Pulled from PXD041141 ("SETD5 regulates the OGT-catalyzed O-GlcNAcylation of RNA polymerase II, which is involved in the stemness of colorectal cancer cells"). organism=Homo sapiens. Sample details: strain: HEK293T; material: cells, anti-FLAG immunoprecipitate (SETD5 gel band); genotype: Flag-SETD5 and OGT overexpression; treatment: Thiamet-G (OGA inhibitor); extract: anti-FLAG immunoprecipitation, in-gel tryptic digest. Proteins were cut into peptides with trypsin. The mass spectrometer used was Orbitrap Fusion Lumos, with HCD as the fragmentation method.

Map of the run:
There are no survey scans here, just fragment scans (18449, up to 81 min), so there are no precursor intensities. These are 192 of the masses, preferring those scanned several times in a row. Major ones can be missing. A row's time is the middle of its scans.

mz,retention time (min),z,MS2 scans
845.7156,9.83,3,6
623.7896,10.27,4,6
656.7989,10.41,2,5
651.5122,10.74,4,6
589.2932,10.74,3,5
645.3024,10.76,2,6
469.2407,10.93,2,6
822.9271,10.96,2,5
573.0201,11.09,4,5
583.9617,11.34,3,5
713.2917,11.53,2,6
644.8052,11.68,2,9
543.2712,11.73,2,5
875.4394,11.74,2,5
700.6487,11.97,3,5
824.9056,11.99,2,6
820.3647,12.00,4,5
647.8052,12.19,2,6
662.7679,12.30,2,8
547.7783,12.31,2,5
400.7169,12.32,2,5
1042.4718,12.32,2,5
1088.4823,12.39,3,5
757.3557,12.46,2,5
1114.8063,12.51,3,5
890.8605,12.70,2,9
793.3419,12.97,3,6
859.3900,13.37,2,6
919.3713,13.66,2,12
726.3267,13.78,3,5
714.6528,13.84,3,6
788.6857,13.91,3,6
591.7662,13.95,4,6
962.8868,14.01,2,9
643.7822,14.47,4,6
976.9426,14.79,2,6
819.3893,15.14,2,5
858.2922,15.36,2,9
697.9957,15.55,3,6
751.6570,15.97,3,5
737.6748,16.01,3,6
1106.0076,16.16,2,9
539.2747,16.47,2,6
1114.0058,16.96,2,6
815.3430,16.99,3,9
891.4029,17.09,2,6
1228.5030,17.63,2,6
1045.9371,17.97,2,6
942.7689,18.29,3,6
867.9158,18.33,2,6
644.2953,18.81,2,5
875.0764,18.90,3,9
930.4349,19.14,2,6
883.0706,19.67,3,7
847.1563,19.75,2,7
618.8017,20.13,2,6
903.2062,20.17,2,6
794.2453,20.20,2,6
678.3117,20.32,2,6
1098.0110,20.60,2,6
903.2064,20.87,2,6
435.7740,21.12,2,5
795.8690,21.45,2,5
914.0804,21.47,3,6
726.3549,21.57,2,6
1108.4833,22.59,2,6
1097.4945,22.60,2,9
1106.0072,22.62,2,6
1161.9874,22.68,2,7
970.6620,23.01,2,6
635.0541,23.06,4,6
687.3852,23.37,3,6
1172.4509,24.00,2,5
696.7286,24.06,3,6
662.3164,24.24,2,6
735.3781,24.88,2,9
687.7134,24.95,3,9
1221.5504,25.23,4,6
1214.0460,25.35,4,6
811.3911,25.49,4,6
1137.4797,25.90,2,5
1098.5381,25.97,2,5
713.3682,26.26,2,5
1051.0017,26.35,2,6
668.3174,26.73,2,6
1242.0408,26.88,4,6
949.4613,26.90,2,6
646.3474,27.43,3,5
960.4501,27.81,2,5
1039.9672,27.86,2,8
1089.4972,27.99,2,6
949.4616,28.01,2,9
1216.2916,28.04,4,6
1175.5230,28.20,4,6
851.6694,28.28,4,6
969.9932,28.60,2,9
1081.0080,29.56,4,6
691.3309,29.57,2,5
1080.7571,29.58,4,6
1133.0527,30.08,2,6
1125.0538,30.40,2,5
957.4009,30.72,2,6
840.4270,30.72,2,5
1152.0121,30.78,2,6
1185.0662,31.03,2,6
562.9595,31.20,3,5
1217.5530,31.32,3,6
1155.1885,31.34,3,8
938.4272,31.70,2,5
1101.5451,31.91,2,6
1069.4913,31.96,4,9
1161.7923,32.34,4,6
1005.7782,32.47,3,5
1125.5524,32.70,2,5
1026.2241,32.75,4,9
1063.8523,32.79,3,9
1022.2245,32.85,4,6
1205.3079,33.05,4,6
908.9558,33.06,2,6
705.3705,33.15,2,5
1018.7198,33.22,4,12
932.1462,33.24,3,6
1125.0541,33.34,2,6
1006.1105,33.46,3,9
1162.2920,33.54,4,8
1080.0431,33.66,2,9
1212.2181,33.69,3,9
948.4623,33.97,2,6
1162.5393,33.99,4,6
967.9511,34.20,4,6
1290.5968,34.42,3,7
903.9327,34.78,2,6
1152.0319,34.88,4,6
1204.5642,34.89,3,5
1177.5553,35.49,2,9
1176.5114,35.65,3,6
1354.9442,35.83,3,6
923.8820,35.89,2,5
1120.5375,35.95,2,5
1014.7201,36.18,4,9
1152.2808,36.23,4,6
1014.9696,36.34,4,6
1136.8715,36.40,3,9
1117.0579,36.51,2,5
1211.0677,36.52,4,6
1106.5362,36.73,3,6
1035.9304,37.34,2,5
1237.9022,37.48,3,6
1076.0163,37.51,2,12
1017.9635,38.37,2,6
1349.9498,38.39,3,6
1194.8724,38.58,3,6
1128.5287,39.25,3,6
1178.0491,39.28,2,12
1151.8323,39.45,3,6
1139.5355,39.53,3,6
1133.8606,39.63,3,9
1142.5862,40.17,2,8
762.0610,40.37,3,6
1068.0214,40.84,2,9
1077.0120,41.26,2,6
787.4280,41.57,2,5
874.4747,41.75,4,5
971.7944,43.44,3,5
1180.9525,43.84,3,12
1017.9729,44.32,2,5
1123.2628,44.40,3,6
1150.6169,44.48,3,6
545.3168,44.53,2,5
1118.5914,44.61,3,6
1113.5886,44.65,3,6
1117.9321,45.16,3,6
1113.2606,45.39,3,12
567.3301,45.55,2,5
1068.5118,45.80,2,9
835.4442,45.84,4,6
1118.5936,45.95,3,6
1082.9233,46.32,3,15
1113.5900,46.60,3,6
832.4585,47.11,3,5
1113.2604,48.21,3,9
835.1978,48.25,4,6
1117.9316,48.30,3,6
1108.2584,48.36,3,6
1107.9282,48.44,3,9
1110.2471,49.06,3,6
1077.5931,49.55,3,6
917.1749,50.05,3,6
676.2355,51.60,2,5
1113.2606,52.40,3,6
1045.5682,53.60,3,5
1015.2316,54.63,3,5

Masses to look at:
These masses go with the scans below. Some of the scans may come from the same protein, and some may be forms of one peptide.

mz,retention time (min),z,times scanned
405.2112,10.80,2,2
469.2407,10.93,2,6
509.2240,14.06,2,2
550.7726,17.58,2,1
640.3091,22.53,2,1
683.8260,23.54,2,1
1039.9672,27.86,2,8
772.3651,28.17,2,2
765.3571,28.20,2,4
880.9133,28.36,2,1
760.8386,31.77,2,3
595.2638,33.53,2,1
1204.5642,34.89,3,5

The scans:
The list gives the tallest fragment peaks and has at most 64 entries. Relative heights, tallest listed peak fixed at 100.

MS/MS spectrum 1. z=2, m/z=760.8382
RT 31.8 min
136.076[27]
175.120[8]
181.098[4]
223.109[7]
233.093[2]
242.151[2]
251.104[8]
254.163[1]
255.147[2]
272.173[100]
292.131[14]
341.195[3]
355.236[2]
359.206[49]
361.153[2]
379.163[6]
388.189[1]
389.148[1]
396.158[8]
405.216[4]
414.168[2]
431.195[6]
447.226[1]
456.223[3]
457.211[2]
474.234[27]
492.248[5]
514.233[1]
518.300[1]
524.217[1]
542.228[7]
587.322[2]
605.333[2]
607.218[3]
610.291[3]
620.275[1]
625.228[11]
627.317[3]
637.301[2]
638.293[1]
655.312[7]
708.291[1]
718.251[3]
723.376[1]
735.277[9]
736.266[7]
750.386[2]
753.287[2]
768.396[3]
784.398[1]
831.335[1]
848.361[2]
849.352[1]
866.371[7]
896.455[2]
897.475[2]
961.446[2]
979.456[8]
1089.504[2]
Top candidate: YSYQLLQC(+47.98)DSPR (confidence 0.90)
Source protein: Histone-lysine N-methyltransferase SETD5 (SETD5, Q9C0A6)
Fragment ions: 136.076 = immonium Y, 175.120 = y1, 223.109 = a2, 233.093 = b2-18, 242.151 = internal QL, 251.104 = b2, 254.163 = y2-18, 255.147 = y2-17, 272.173 = y2, 292.131 = internal YQ, 341.195 = y3-18, 355.236 = internal QLL, 359.206 = y3, 361.153 = internal SYQ-18, 379.163 = internal SYQ, 396.158 = b3-18, 405.216 = internal YQL, 414.168 = b3, 456.223 = y4-18, 457.211 = y4-17, 474.234 = y4, 492.248 = internal SYQL, 514.233 = a4, 518.300 = internal YQLL, 524.217 = b4-18, 542.228 = b4, 607.218 = y5-18, 625.228 = y5, 627.317 = a5, 637.301 = b5-18, 655.312 = b5, 735.277 = y6-18, 736.266 = y6-17, 750.386 = b6-18, 753.287 = y6, 768.396 = b6, 848.361 = y7-18, 849.352 = y7-17, 866.371 = y7, 896.455 = b7, 961.446 = y8-18, 979.456 = y8, 1089.504 = y9-18

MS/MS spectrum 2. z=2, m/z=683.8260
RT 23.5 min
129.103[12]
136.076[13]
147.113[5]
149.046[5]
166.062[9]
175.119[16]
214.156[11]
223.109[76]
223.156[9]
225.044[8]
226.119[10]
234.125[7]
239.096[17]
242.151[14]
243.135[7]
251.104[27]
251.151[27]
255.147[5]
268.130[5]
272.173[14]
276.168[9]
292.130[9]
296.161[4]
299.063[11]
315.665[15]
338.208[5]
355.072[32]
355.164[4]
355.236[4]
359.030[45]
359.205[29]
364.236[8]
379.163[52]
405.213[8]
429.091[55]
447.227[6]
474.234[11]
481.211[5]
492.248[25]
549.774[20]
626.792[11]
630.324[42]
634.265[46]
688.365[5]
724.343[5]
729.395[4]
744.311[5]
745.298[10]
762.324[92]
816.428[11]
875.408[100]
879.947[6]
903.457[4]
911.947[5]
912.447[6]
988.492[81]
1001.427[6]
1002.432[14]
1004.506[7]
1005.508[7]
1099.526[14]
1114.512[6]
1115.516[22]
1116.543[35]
Relative to scan 1, this peptide measures about 154.02 Da lighter. Shared peaks include scan 1's y1, y2, y3 and y4.
Top candidate: SYQLLQC(+57.02)DSPR (confidence 0.99)
Source protein: Histone-lysine N-methyltransferase SETD5 (SETD5, Q9C0A6)
Fragment ions: 136.076 = immonium Y, 175.119 = y1, 214.156 = internal QL-28, 223.109 = a2, 242.151 = internal QL, 251.104 = b2, 255.147 = y2-17, 272.173 = y2, 292.130 = internal YQ, 355.236 = internal QLL, 359.205 = y3, 379.163 = b3, 405.213 = internal YQL, 474.234 = y4, 492.248 = b4, 549.774 = y9-18^2, 634.265 = y5, 744.311 = y6-18, 745.298 = y6-17, 762.324 = y6, 875.408 = y7, 988.492 = y8, 1099.526 = y9-17, 1116.543 = y9

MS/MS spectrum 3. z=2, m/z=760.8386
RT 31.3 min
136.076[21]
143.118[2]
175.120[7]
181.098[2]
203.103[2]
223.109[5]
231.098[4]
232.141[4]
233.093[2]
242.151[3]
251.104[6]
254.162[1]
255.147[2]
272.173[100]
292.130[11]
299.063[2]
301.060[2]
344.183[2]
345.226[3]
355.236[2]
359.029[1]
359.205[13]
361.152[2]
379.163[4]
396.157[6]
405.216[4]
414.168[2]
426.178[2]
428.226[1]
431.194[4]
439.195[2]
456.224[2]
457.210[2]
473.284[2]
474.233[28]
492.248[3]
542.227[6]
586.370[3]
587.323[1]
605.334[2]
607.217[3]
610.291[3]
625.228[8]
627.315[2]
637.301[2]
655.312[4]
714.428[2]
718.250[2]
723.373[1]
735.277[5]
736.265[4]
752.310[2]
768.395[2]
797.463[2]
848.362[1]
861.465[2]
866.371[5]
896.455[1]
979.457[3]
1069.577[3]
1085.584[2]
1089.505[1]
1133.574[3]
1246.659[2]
Same precursor as scan 1 and at about the same time. Recurring here: scan 1's b7, y1, y2, y3, y4, y5, y7 and y8.
Top candidate: YSYQLLQC(+47.98)DSPR (confidence 0.90)
Source protein: Histone-lysine N-methyltransferase SETD5 (SETD5, Q9C0A6)
Fragment ions: 136.076 = immonium Y, 175.120 = y1, 223.109 = a2, 233.093 = b2-18, 242.151 = internal QL, 251.104 = b2, 254.162 = y2-18, 255.147 = y2-17, 272.173 = y2, 292.130 = internal YQ, 355.236 = internal QLL, 359.205 = y3, 361.152 = internal SYQ-18, 379.163 = internal SYQ, 396.157 = b3-18, 405.216 = internal YQL, 414.168 = b3, 456.224 = y4-18, 457.210 = y4-17, 474.233 = y4, 492.248 = internal SYQL, 542.227 = b4, 607.217 = y5-18, 625.228 = y5, 627.315 = a5, 637.301 = b5-18, 655.312 = b5, 735.277 = y6-18, 736.265 = y6-17, 768.395 = b6, 848.362 = y7-18, 866.371 = y7, 896.455 = b7, 979.457 = y8, 1089.505 = y9-18

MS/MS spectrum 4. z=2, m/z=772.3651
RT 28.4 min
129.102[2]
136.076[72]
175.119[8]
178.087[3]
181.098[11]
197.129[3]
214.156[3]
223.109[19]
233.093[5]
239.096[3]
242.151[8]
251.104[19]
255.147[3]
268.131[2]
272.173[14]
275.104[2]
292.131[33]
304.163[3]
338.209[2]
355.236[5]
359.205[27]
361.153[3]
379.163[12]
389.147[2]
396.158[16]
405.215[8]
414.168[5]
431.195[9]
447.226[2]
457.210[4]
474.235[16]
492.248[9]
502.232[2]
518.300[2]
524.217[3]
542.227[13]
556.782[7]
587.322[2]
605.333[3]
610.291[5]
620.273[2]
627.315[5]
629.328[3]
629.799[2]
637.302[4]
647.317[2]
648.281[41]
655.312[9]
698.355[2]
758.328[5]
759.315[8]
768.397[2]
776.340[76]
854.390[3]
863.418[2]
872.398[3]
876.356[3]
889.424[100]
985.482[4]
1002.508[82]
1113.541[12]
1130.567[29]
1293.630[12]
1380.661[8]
Relative to scan 3, the neutral mass is about 23.05 Da heavier. The peaks in common include that scan's b3, b4, b5, b6, y1, y2, y3 and y4. Shifted by that mass: that scan's y5 to 648.281, y7 to 889.424, y8 to 1002.508.
Top candidate: YSYQLLQC(+71.04)DSPR (confidence 0.90)
Source protein: Histone-lysine N-methyltransferase SETD5 (SETD5, Q9C0A6)
Fragment ions: 136.076 = immonium Y, 175.119 = y1, 214.156 = internal QL-28, 223.109 = a2, 233.093 = b2-18, 242.151 = internal QL, 251.104 = b2, 255.147 = y2-17, 272.173 = y2, 292.131 = internal YQ, 355.236 = internal QLL, 359.205 = y3, 361.153 = internal SYQ-18, 379.163 = internal SYQ, 396.158 = b3-18, 405.215 = internal YQL, 414.168 = b3, 457.210 = y4-17, 474.235 = y4, 492.248 = internal SYQL, 518.300 = internal YQLL, 524.217 = b4-18, 542.227 = b4, 556.782 = y9-18^2, 627.315 = a5, 637.302 = b5-18, 647.317 = y10^2, 648.281 = y5, 655.312 = b5, 758.328 = y6-18, 759.315 = y6-17, 768.397 = b6, 776.340 = y6, 872.398 = y7-17, 889.424 = y7, 985.482 = y8-17, 1002.508 = y8, 1113.541 = y9-17, 1130.567 = y9, 1293.630 = y10, 1380.661 = y11

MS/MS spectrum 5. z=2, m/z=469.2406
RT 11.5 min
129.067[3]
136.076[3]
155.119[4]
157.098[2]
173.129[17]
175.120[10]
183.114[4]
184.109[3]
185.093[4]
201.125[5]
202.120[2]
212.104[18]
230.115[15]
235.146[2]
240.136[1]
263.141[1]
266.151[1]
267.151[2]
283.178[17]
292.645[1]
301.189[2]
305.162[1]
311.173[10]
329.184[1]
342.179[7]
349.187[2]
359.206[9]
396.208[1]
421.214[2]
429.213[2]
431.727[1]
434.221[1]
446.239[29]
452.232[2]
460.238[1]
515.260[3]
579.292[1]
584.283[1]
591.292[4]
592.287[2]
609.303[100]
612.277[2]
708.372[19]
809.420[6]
Top candidate: GATVYSPSR (confidence 0.99)
Source protein: Histone-lysine N-methyltransferase SETD5 (SETD5, Q9C0A6)
Fragment ions: 129.067 = b2, 136.076 = immonium Y, 157.098 = internal SP-28, 173.129 = internal TV-28, 175.120 = y1, 183.114 = internal TV-18, 185.093 = internal SP, 201.125 = internal TV, 202.120 = a3, 212.104 = b3-18, 230.115 = b3, 235.146 = internal VY-28, 263.141 = internal VY, 301.189 = a4, 311.173 = b4-18, 329.184 = b4, 342.179 = y3-17, 359.206 = y3, 396.208 = y7-18^2, 429.213 = y4-17, 431.727 = y8-18^2, 446.239 = y4, 460.238 = prec-18^2, 591.292 = y5-18, 609.303 = y5, 708.372 = y6, 809.420 = y7

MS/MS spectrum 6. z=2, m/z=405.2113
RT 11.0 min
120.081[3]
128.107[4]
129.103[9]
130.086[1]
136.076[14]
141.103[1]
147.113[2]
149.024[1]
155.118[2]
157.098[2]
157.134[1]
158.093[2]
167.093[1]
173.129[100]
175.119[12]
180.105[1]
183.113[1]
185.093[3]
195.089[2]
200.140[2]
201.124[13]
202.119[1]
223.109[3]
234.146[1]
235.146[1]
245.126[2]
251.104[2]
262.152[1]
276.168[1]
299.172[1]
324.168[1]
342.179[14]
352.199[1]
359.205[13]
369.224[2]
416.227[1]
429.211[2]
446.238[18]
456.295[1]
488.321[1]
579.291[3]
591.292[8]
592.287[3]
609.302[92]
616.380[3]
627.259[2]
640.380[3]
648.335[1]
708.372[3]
Against scan 5, this peptide measures about 128.06 Da lighter. The peaks in common include that scan's y1, y3, y4, y5 and y6. Moved by the same mass: that scan's b4 to 201.124 (b2 here).
Top candidate: TVYSPSR (confidence 0.99)
Source protein: Histone-lysine N-methyltransferase SETD5 (SETD5, Q9C0A6)
Fragment ions: 136.076 = immonium Y, 157.098 = internal SP-28, 158.093 = y1-17, 173.129 = a2, 175.119 = y1, 183.113 = b2-18, 185.093 = internal SP, 201.124 = b2, 223.109 = internal YS-28, 245.126 = y2-17, 251.104 = internal YS, 262.152 = y2, 342.179 = y3-17, 359.205 = y3, 429.211 = y4-17, 446.238 = y4, 591.292 = y5-18, 609.302 = y5, 708.372 = y6

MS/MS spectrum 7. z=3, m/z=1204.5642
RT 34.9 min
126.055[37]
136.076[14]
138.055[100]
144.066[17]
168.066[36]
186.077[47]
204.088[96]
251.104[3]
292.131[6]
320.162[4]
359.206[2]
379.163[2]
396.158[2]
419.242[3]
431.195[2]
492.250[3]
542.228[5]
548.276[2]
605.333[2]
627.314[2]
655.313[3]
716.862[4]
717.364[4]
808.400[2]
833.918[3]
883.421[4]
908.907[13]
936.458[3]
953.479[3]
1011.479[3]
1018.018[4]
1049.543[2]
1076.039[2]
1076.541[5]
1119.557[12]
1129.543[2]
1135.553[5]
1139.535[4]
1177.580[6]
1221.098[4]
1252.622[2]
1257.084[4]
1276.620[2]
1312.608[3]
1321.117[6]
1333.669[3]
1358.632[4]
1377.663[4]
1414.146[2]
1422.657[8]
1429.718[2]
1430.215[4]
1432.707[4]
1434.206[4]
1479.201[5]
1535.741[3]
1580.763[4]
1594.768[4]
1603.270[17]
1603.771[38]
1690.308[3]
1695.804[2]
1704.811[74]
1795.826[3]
Top candidate: unknown

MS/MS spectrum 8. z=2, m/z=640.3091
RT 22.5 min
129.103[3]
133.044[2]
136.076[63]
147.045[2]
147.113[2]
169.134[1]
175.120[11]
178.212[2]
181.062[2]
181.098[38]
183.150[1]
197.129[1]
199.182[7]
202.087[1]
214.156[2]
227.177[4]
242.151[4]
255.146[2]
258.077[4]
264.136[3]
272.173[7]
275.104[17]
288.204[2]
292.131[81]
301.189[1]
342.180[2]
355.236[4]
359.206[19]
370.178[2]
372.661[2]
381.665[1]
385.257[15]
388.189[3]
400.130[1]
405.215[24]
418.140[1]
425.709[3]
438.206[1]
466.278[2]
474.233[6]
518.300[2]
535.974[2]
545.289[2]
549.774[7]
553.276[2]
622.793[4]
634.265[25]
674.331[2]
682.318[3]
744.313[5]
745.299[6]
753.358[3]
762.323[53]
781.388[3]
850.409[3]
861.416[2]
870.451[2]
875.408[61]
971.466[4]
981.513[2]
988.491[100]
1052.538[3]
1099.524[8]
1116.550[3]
Against scan 2, the neutral mass is about 87.03 Da lighter. Shared peaks include scan 2's y2, y3, y4, y5, y6, y7, y8 and y9. Shifted by that mass: scan 2's b3 to 292.131 (b2 here), b4 to 405.215 (b3 here).
Top candidate: YQLLQC(+57.02)DSPR (confidence 0.99)
Source protein: Histone-lysine N-methyltransferase SETD5 (SETD5, Q9C0A6)
Fragment ions: 133.044 = immonium C(cam), 136.076 = immonium Y, 175.120 = y1, 199.182 = internal LL-28, 214.156 = internal QL-28, 227.177 = internal LL, 242.151 = internal QL, 255.146 = y2-17, 264.136 = a2, 272.173 = y2, 275.104 = b2-17, 292.131 = b2, 342.180 = y3-17, 355.236 = internal QLL, 359.206 = y3, 372.661 = y6-18^2, 381.665 = y6^2, 388.189 = b3-17, 405.215 = b3, 438.206 = y7^2, 474.233 = y4, 518.300 = b4, 549.774 = y9-18^2, 634.265 = y5, 744.313 = y6-18, 745.299 = y6-17, 762.323 = y6, 875.408 = y7, 971.466 = y8-17, 988.491 = y8, 1099.524 = y9-17, 1116.550 = y9

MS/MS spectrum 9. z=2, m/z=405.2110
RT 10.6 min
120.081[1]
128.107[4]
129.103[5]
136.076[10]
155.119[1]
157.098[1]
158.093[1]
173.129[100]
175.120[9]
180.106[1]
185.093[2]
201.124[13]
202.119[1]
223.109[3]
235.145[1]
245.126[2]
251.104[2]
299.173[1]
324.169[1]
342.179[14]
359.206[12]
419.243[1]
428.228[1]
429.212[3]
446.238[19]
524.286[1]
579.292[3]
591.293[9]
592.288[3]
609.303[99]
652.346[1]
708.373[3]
The same precursor as scan 6 and at about the same time. Shared peaks include that scan's b2, y1, y3, y4, y5 and y6.
Top candidate: TVYSPSR (confidence 0.99)
Source protein: Histone-lysine N-methyltransferase SETD5 (SETD5, Q9C0A6)
Fragment ions: 136.076 = immonium Y, 157.098 = internal SP-28, 158.093 = y1-17, 173.129 = a2, 175.120 = y1, 185.093 = internal SP, 201.124 = b2, 223.109 = internal YS-28, 245.126 = y2-17, 251.104 = internal YS, 342.179 = y3-17, 359.206 = y3, 428.228 = y4-18, 429.212 = y4-17, 446.238 = y4, 591.293 = y5-18, 609.303 = y5, 708.373 = y6

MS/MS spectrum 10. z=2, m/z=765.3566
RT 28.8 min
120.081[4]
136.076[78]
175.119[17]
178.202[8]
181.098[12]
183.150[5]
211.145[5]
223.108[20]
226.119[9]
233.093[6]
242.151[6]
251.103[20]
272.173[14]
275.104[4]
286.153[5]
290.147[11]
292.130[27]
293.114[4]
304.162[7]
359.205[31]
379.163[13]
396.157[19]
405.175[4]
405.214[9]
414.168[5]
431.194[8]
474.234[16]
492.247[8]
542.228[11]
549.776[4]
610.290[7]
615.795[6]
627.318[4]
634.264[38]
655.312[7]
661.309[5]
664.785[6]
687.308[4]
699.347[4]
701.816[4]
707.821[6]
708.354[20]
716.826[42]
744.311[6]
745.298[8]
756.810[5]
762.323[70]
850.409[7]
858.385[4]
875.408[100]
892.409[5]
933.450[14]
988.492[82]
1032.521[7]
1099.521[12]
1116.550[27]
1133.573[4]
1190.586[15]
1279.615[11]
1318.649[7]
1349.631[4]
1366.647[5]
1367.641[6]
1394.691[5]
Compared with scan 3, this peptide measures about 9.04 Da heavier. The peaks in common include scan 3's b2, b3, b4, b5, y1, y2, y3 and y4. Moved by the same mass: that scan's y5 to 634.264, y7 to 875.408, y8 to 988.492.
Top candidate: YSYQLLQC(+57.02)DSPR (confidence 0.99)
Source protein: Histone-lysine N-methyltransferase SETD5 (SETD5, Q9C0A6)
Fragment ions: 136.076 = immonium Y, 175.119 = y1, 223.108 = a2, 233.093 = b2-18, 242.151 = internal QL, 251.103 = b2, 272.173 = y2, 292.130 = internal YQ, 359.205 = y3, 379.163 = internal SYQ, 396.157 = b3-18, 405.214 = internal YQL, 414.168 = b3, 474.234 = y4, 492.247 = internal SYQL, 542.228 = b4, 549.776 = y9-18^2, 627.318 = a5, 634.264 = y5, 655.312 = b5, 744.311 = y6-18, 745.298 = y6-17, 762.323 = y6, 858.385 = y7-17, 875.408 = y7, 988.492 = y8, 1099.521 = y9-17, 1116.550 = y9, 1279.615 = y10, 1349.631 = y11-17, 1366.647 = y11, 1367.641 = y11 13C

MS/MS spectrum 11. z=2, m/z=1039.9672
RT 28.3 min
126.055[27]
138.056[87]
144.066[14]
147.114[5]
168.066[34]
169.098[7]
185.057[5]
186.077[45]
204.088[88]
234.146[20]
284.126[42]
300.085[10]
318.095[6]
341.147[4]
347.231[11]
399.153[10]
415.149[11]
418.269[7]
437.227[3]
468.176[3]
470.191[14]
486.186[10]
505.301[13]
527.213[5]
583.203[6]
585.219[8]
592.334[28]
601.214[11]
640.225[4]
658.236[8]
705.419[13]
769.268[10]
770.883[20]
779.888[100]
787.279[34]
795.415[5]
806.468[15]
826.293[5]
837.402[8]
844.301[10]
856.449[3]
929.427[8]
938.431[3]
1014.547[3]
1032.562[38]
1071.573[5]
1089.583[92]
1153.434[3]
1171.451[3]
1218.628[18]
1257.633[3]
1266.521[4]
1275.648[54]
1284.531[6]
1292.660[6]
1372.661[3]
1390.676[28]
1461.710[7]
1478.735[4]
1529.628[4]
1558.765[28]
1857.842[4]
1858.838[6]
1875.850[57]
Top candidate: DSDPADGEGPETLSSALSK plus O-linked sugar of composition HexNAc1 (+203.079 Da), site not determined (confidence 0.90)
Source protein: Histone-lysine N-methyltransferase SETD5 (SETD5, Q9C0A6)
Fragment ions: 138.056 = HexNAc fragment, 144.066 = HexNAc fragment, 147.114 = y1, 168.066 = HexNAc-2H2O, 169.098 = internal PA, 185.057 = b2-18, 186.077 = HexNAc-H2O, 204.088 = HexNAc, 234.146 = y2, 284.126 = internal DPA, 300.085 = b3-18, 318.095 = b3, 341.147 = internal PADG, 347.231 = y3, 399.153 = internal DPAD, 415.149 = b4, 418.269 = y4, 468.176 = b5-18, 470.191 = internal PADGE, 486.186 = b5, 505.301 = y5, 527.213 = internal PADGEG, 583.203 = b6-18, 592.334 = y6, 601.214 = b6, 640.225 = b7-18, 658.236 = b7, 705.419 = y7, 769.268 = b8-18, 770.883 = y16-18^2, 779.888 = y16^2, 787.279 = b8, 806.468 = y8, 826.293 = b9-18, 837.402 = y17^2, 844.301 = b9, 938.431 = Y0^2, 1014.547 = y10-18, 1032.562 = y10, 1071.573 = y11-18, 1089.583 = y11, 1153.434 = b12-18, 1171.451 = b12, 1218.628 = y12, 1257.633 = y13-18, 1266.521 = b13-18, 1275.648 = y13, 1284.531 = b13, 1372.661 = y14-18, 1390.676 = y14, 1461.710 = y15, 1529.628 = b16, 1558.765 = y16, 1875.850 = Y0

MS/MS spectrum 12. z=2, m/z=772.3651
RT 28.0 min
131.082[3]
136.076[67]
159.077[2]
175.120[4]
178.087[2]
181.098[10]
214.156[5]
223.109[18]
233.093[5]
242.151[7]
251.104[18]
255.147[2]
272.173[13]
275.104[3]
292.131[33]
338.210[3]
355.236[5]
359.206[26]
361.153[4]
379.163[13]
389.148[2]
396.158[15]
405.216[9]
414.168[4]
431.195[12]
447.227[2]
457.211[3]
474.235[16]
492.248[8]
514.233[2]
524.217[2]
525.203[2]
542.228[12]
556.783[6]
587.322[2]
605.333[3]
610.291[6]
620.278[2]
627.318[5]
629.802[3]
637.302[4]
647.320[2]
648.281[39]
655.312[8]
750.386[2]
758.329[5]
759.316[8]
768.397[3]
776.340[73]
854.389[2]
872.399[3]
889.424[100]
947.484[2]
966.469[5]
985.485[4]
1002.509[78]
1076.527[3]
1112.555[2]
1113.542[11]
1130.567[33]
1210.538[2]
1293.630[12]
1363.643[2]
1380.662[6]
The same precursor as scan 4 and at about the same time. Recurring here: that scan's y5, y6, y7, y8, y9, y10, y10^2 and y11.
Top candidate: YSYQLLQC(+71.04)DSPR (confidence 0.90)
Source protein: Histone-lysine N-methyltransferase SETD5 (SETD5, Q9C0A6)
Fragment ions: 136.076 = immonium Y, 175.120 = y1, 214.156 = internal QL-28, 223.109 = a2, 233.093 = b2-18, 242.151 = internal QL, 251.104 = b2, 255.147 = y2-17, 272.173 = y2, 292.131 = internal YQ, 355.236 = internal QLL, 359.206 = y3, 361.153 = internal SYQ-18, 379.163 = internal SYQ, 396.158 = b3-18, 405.216 = internal YQL, 414.168 = b3, 457.211 = y4-17, 474.235 = y4, 492.248 = internal SYQL, 514.233 = a4, 524.217 = b4-18, 525.203 = b4-17, 542.228 = b4, 556.783 = y9-18^2, 627.318 = a5, 637.302 = b5-18, 647.320 = y10^2, 648.281 = y5, 655.312 = b5, 750.386 = b6-18, 758.329 = y6-18, 759.316 = y6-17, 768.397 = b6, 776.340 = y6, 872.399 = y7-17, 889.424 = y7, 985.485 = y8-17, 1002.509 = y8, 1112.555 = y9-18, 1113.542 = y9-17, 1130.567 = y9, 1293.630 = y10, 1363.643 = y11-17, 1380.662 = y11

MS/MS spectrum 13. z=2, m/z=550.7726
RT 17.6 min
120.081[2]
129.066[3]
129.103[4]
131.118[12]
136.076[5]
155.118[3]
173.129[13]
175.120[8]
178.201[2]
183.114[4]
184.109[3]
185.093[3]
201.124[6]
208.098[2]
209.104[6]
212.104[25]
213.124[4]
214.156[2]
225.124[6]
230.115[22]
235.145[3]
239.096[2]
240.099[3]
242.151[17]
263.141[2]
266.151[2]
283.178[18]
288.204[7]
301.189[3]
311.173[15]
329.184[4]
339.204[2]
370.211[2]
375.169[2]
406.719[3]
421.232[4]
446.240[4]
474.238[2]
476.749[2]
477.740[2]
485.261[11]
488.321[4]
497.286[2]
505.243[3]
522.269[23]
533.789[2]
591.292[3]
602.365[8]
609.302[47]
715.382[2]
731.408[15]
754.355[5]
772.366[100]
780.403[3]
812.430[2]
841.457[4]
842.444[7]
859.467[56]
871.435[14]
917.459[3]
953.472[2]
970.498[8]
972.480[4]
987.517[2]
Relative to scan 5, the neutral mass is about 163.06 Da heavier. The peaks in common include that scan's b2, b3 and b4. Shifted by that mass: that scan's y3 to 522.269 (y4 here), y4 to 609.302 (y5 here), y5 to 772.366 (y6 here), y6 to 871.435 (y7 here), y7 to 972.480 (y8 here).
Top candidate: GATVYSPSRY (confidence 0.99)
Source protein: Histone-lysine N-methyltransferase SETD5 (SETD5, Q9C0A6)
Fragment ions: 129.066 = b2, 136.076 = immonium Y, 173.129 = internal TV-28, 183.114 = internal TV-18, 185.093 = internal SP, 201.124 = internal TV, 212.104 = b3-18, 230.115 = b3, 235.145 = internal VY-28, 263.141 = internal VY, 301.189 = a4, 311.173 = b4-18, 329.184 = b4, 474.238 = b5-18, 477.740 = y8-18^2, 505.243 = y4-17, 522.269 = y4, 591.292 = y5-18, 609.302 = y5, 754.355 = y6-18, 772.366 = y6, 871.435 = y7, 972.480 = y8

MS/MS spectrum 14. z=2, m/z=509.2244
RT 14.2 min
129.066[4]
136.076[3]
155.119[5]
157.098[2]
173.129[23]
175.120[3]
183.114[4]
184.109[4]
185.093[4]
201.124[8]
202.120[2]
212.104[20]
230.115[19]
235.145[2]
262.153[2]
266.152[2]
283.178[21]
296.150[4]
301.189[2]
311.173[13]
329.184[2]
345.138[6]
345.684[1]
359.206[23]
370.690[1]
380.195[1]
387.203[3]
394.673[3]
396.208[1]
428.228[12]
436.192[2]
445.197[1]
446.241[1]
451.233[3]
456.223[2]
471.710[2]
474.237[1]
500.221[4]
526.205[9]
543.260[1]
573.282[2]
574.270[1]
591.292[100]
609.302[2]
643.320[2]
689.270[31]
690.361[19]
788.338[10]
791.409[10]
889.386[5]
Compared with scan 5, this peptide measures about 79.97 Da heavier. The peaks in common include that scan's b2, b3, b4, y1 and y3. Moved by the same mass: scan 5's y4 to 526.205, y5 to 689.270, y6 to 788.338, y7 to 889.386.
Top candidate: GATVYS(+79.97)PSR (confidence 0.99)
Source protein: Histone-lysine N-methyltransferase SETD5 (SETD5, Q9C0A6)
Fragment ions: 129.066 = b2, 136.076 = immonium Y, 157.098 = internal PS-28, 173.129 = internal TV-28, 175.120 = y1, 183.114 = internal TV-18, 185.093 = internal PS, 201.124 = internal TV, 202.120 = a3, 212.104 = b3-18, 230.115 = b3, 262.153 = y2, 296.150 = y5-98^2, 301.189 = a4, 311.173 = b4-18, 329.184 = b4, 345.138 = y5^2, 345.684 = y6-98^2, 359.206 = y3, 394.673 = y6^2, 396.208 = y7-98^2, 428.228 = y4-98, 436.192 = y7-18^2, 445.197 = y7^2, 471.710 = y8-18^2, 474.237 = b5-18, 500.221 = prec-18^2, 526.205 = y4, 591.292 = y5-98, 689.270 = y5, 690.361 = y6-98, 788.338 = y6, 791.409 = y7-98, 889.386 = y7

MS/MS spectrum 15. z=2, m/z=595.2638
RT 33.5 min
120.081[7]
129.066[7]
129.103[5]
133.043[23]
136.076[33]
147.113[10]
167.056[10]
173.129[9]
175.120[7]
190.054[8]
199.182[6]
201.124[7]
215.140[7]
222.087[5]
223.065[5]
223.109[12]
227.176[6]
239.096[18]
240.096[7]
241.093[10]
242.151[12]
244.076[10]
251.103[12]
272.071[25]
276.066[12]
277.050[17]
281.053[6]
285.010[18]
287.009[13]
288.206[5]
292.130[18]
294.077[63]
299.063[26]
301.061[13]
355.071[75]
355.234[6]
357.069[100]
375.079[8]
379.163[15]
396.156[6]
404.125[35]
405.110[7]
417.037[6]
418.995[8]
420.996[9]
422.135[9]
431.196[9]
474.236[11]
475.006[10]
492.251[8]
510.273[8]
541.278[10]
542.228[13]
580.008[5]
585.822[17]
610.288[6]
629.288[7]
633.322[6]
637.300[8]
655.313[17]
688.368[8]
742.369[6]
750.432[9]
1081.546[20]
Against scan 10, the neutral mass is about 340.19 Da lighter. The peaks in common include that scan's b2, b4 and b5. Shifted by that mass: scan 10's y5 to 294.077 (y2 here), y6 to 422.135 (y3 here).
Top candidate: YSYQLLQC(+57.02)D (confidence 0.99)
Source protein: Histone-lysine N-methyltransferase SETD5 (SETD5, Q9C0A6)
Fragment ions: 133.043 = immonium C(cam), 136.076 = immonium Y, 223.109 = a2, 251.103 = b2, 276.066 = y2-18, 294.077 = y2, 355.234 = internal QLL, 379.163 = internal SYQ, 396.156 = b3-18, 404.125 = y3-18, 405.110 = y3-17, 422.135 = y3, 492.251 = internal SYQL, 542.228 = b4, 637.300 = b5-18, 655.313 = b5

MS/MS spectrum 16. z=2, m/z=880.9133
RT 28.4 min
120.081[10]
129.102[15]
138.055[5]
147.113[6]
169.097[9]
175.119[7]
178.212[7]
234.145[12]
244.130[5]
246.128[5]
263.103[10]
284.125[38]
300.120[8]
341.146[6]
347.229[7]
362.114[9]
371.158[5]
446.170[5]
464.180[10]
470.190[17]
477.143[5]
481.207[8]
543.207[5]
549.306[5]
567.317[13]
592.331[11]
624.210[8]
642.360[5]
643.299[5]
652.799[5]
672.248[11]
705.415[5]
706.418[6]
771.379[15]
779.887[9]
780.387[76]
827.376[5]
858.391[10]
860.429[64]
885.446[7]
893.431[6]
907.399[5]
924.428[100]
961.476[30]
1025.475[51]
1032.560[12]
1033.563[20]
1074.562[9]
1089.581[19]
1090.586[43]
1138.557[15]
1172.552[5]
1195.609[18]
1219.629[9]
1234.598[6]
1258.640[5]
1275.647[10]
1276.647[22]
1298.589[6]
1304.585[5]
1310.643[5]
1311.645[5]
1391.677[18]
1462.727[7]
Top candidate: SDPADGEGPETLSSALSK (confidence 0.99)
Source protein: Histone-lysine N-methyltransferase SETD5 (SETD5, Q9C0A6)
Fragment ions: 129.102 = y1-18, 147.113 = y1, 234.145 = y2, 300.120 = b3, 347.229 = y3, 371.158 = b4, 543.207 = b6, 592.331 = y6, 672.248 = b7, 705.415 = y7, 771.379 = y16-17^2, 779.887 = y16^2, 1032.560 = y10, 1089.581 = y11, 1275.647 = y13

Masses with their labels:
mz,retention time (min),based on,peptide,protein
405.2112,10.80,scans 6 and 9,TVYSPSR,SETD5
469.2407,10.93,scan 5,GATVYSPSR,SETD5
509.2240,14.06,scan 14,GATVYS(+79.97)PSR,SETD5
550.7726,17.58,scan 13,GATVYSPSRY,SETD5
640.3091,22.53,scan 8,YQLLQC(+57.02)DSPR,SETD5
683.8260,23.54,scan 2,SYQLLQC(+57.02)DSPR,SETD5
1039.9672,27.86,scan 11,DSDPADGEGPETLSSALSK with O-linked sugar of composition HexNAc1 (+203.079 Da) (unlocalised),SETD5
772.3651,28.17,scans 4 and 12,YSYQLLQC(+71.04)DSPR,SETD5
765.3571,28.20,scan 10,YSYQLLQC(+57.02)DSPR,SETD5
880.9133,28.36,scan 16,SDPADGEGPETLSSALSK,SETD5
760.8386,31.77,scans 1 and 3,YSYQLLQC(+47.98)DSPR,SETD5
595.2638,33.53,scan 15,YSYQLLQC(+57.02)D,SETD5
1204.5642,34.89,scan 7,unlabelled,-

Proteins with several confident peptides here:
- Scans 1, 2, 3, 4, 5, 6, 8, 9, 10, 11, 12, 13, 14, 15 and 16: 9 peptides of Histone-lysine N-methyltransferase SETD5 (SETD5, Q9C0A6). These scans cover residues 1209-1248 of its 1442 residues.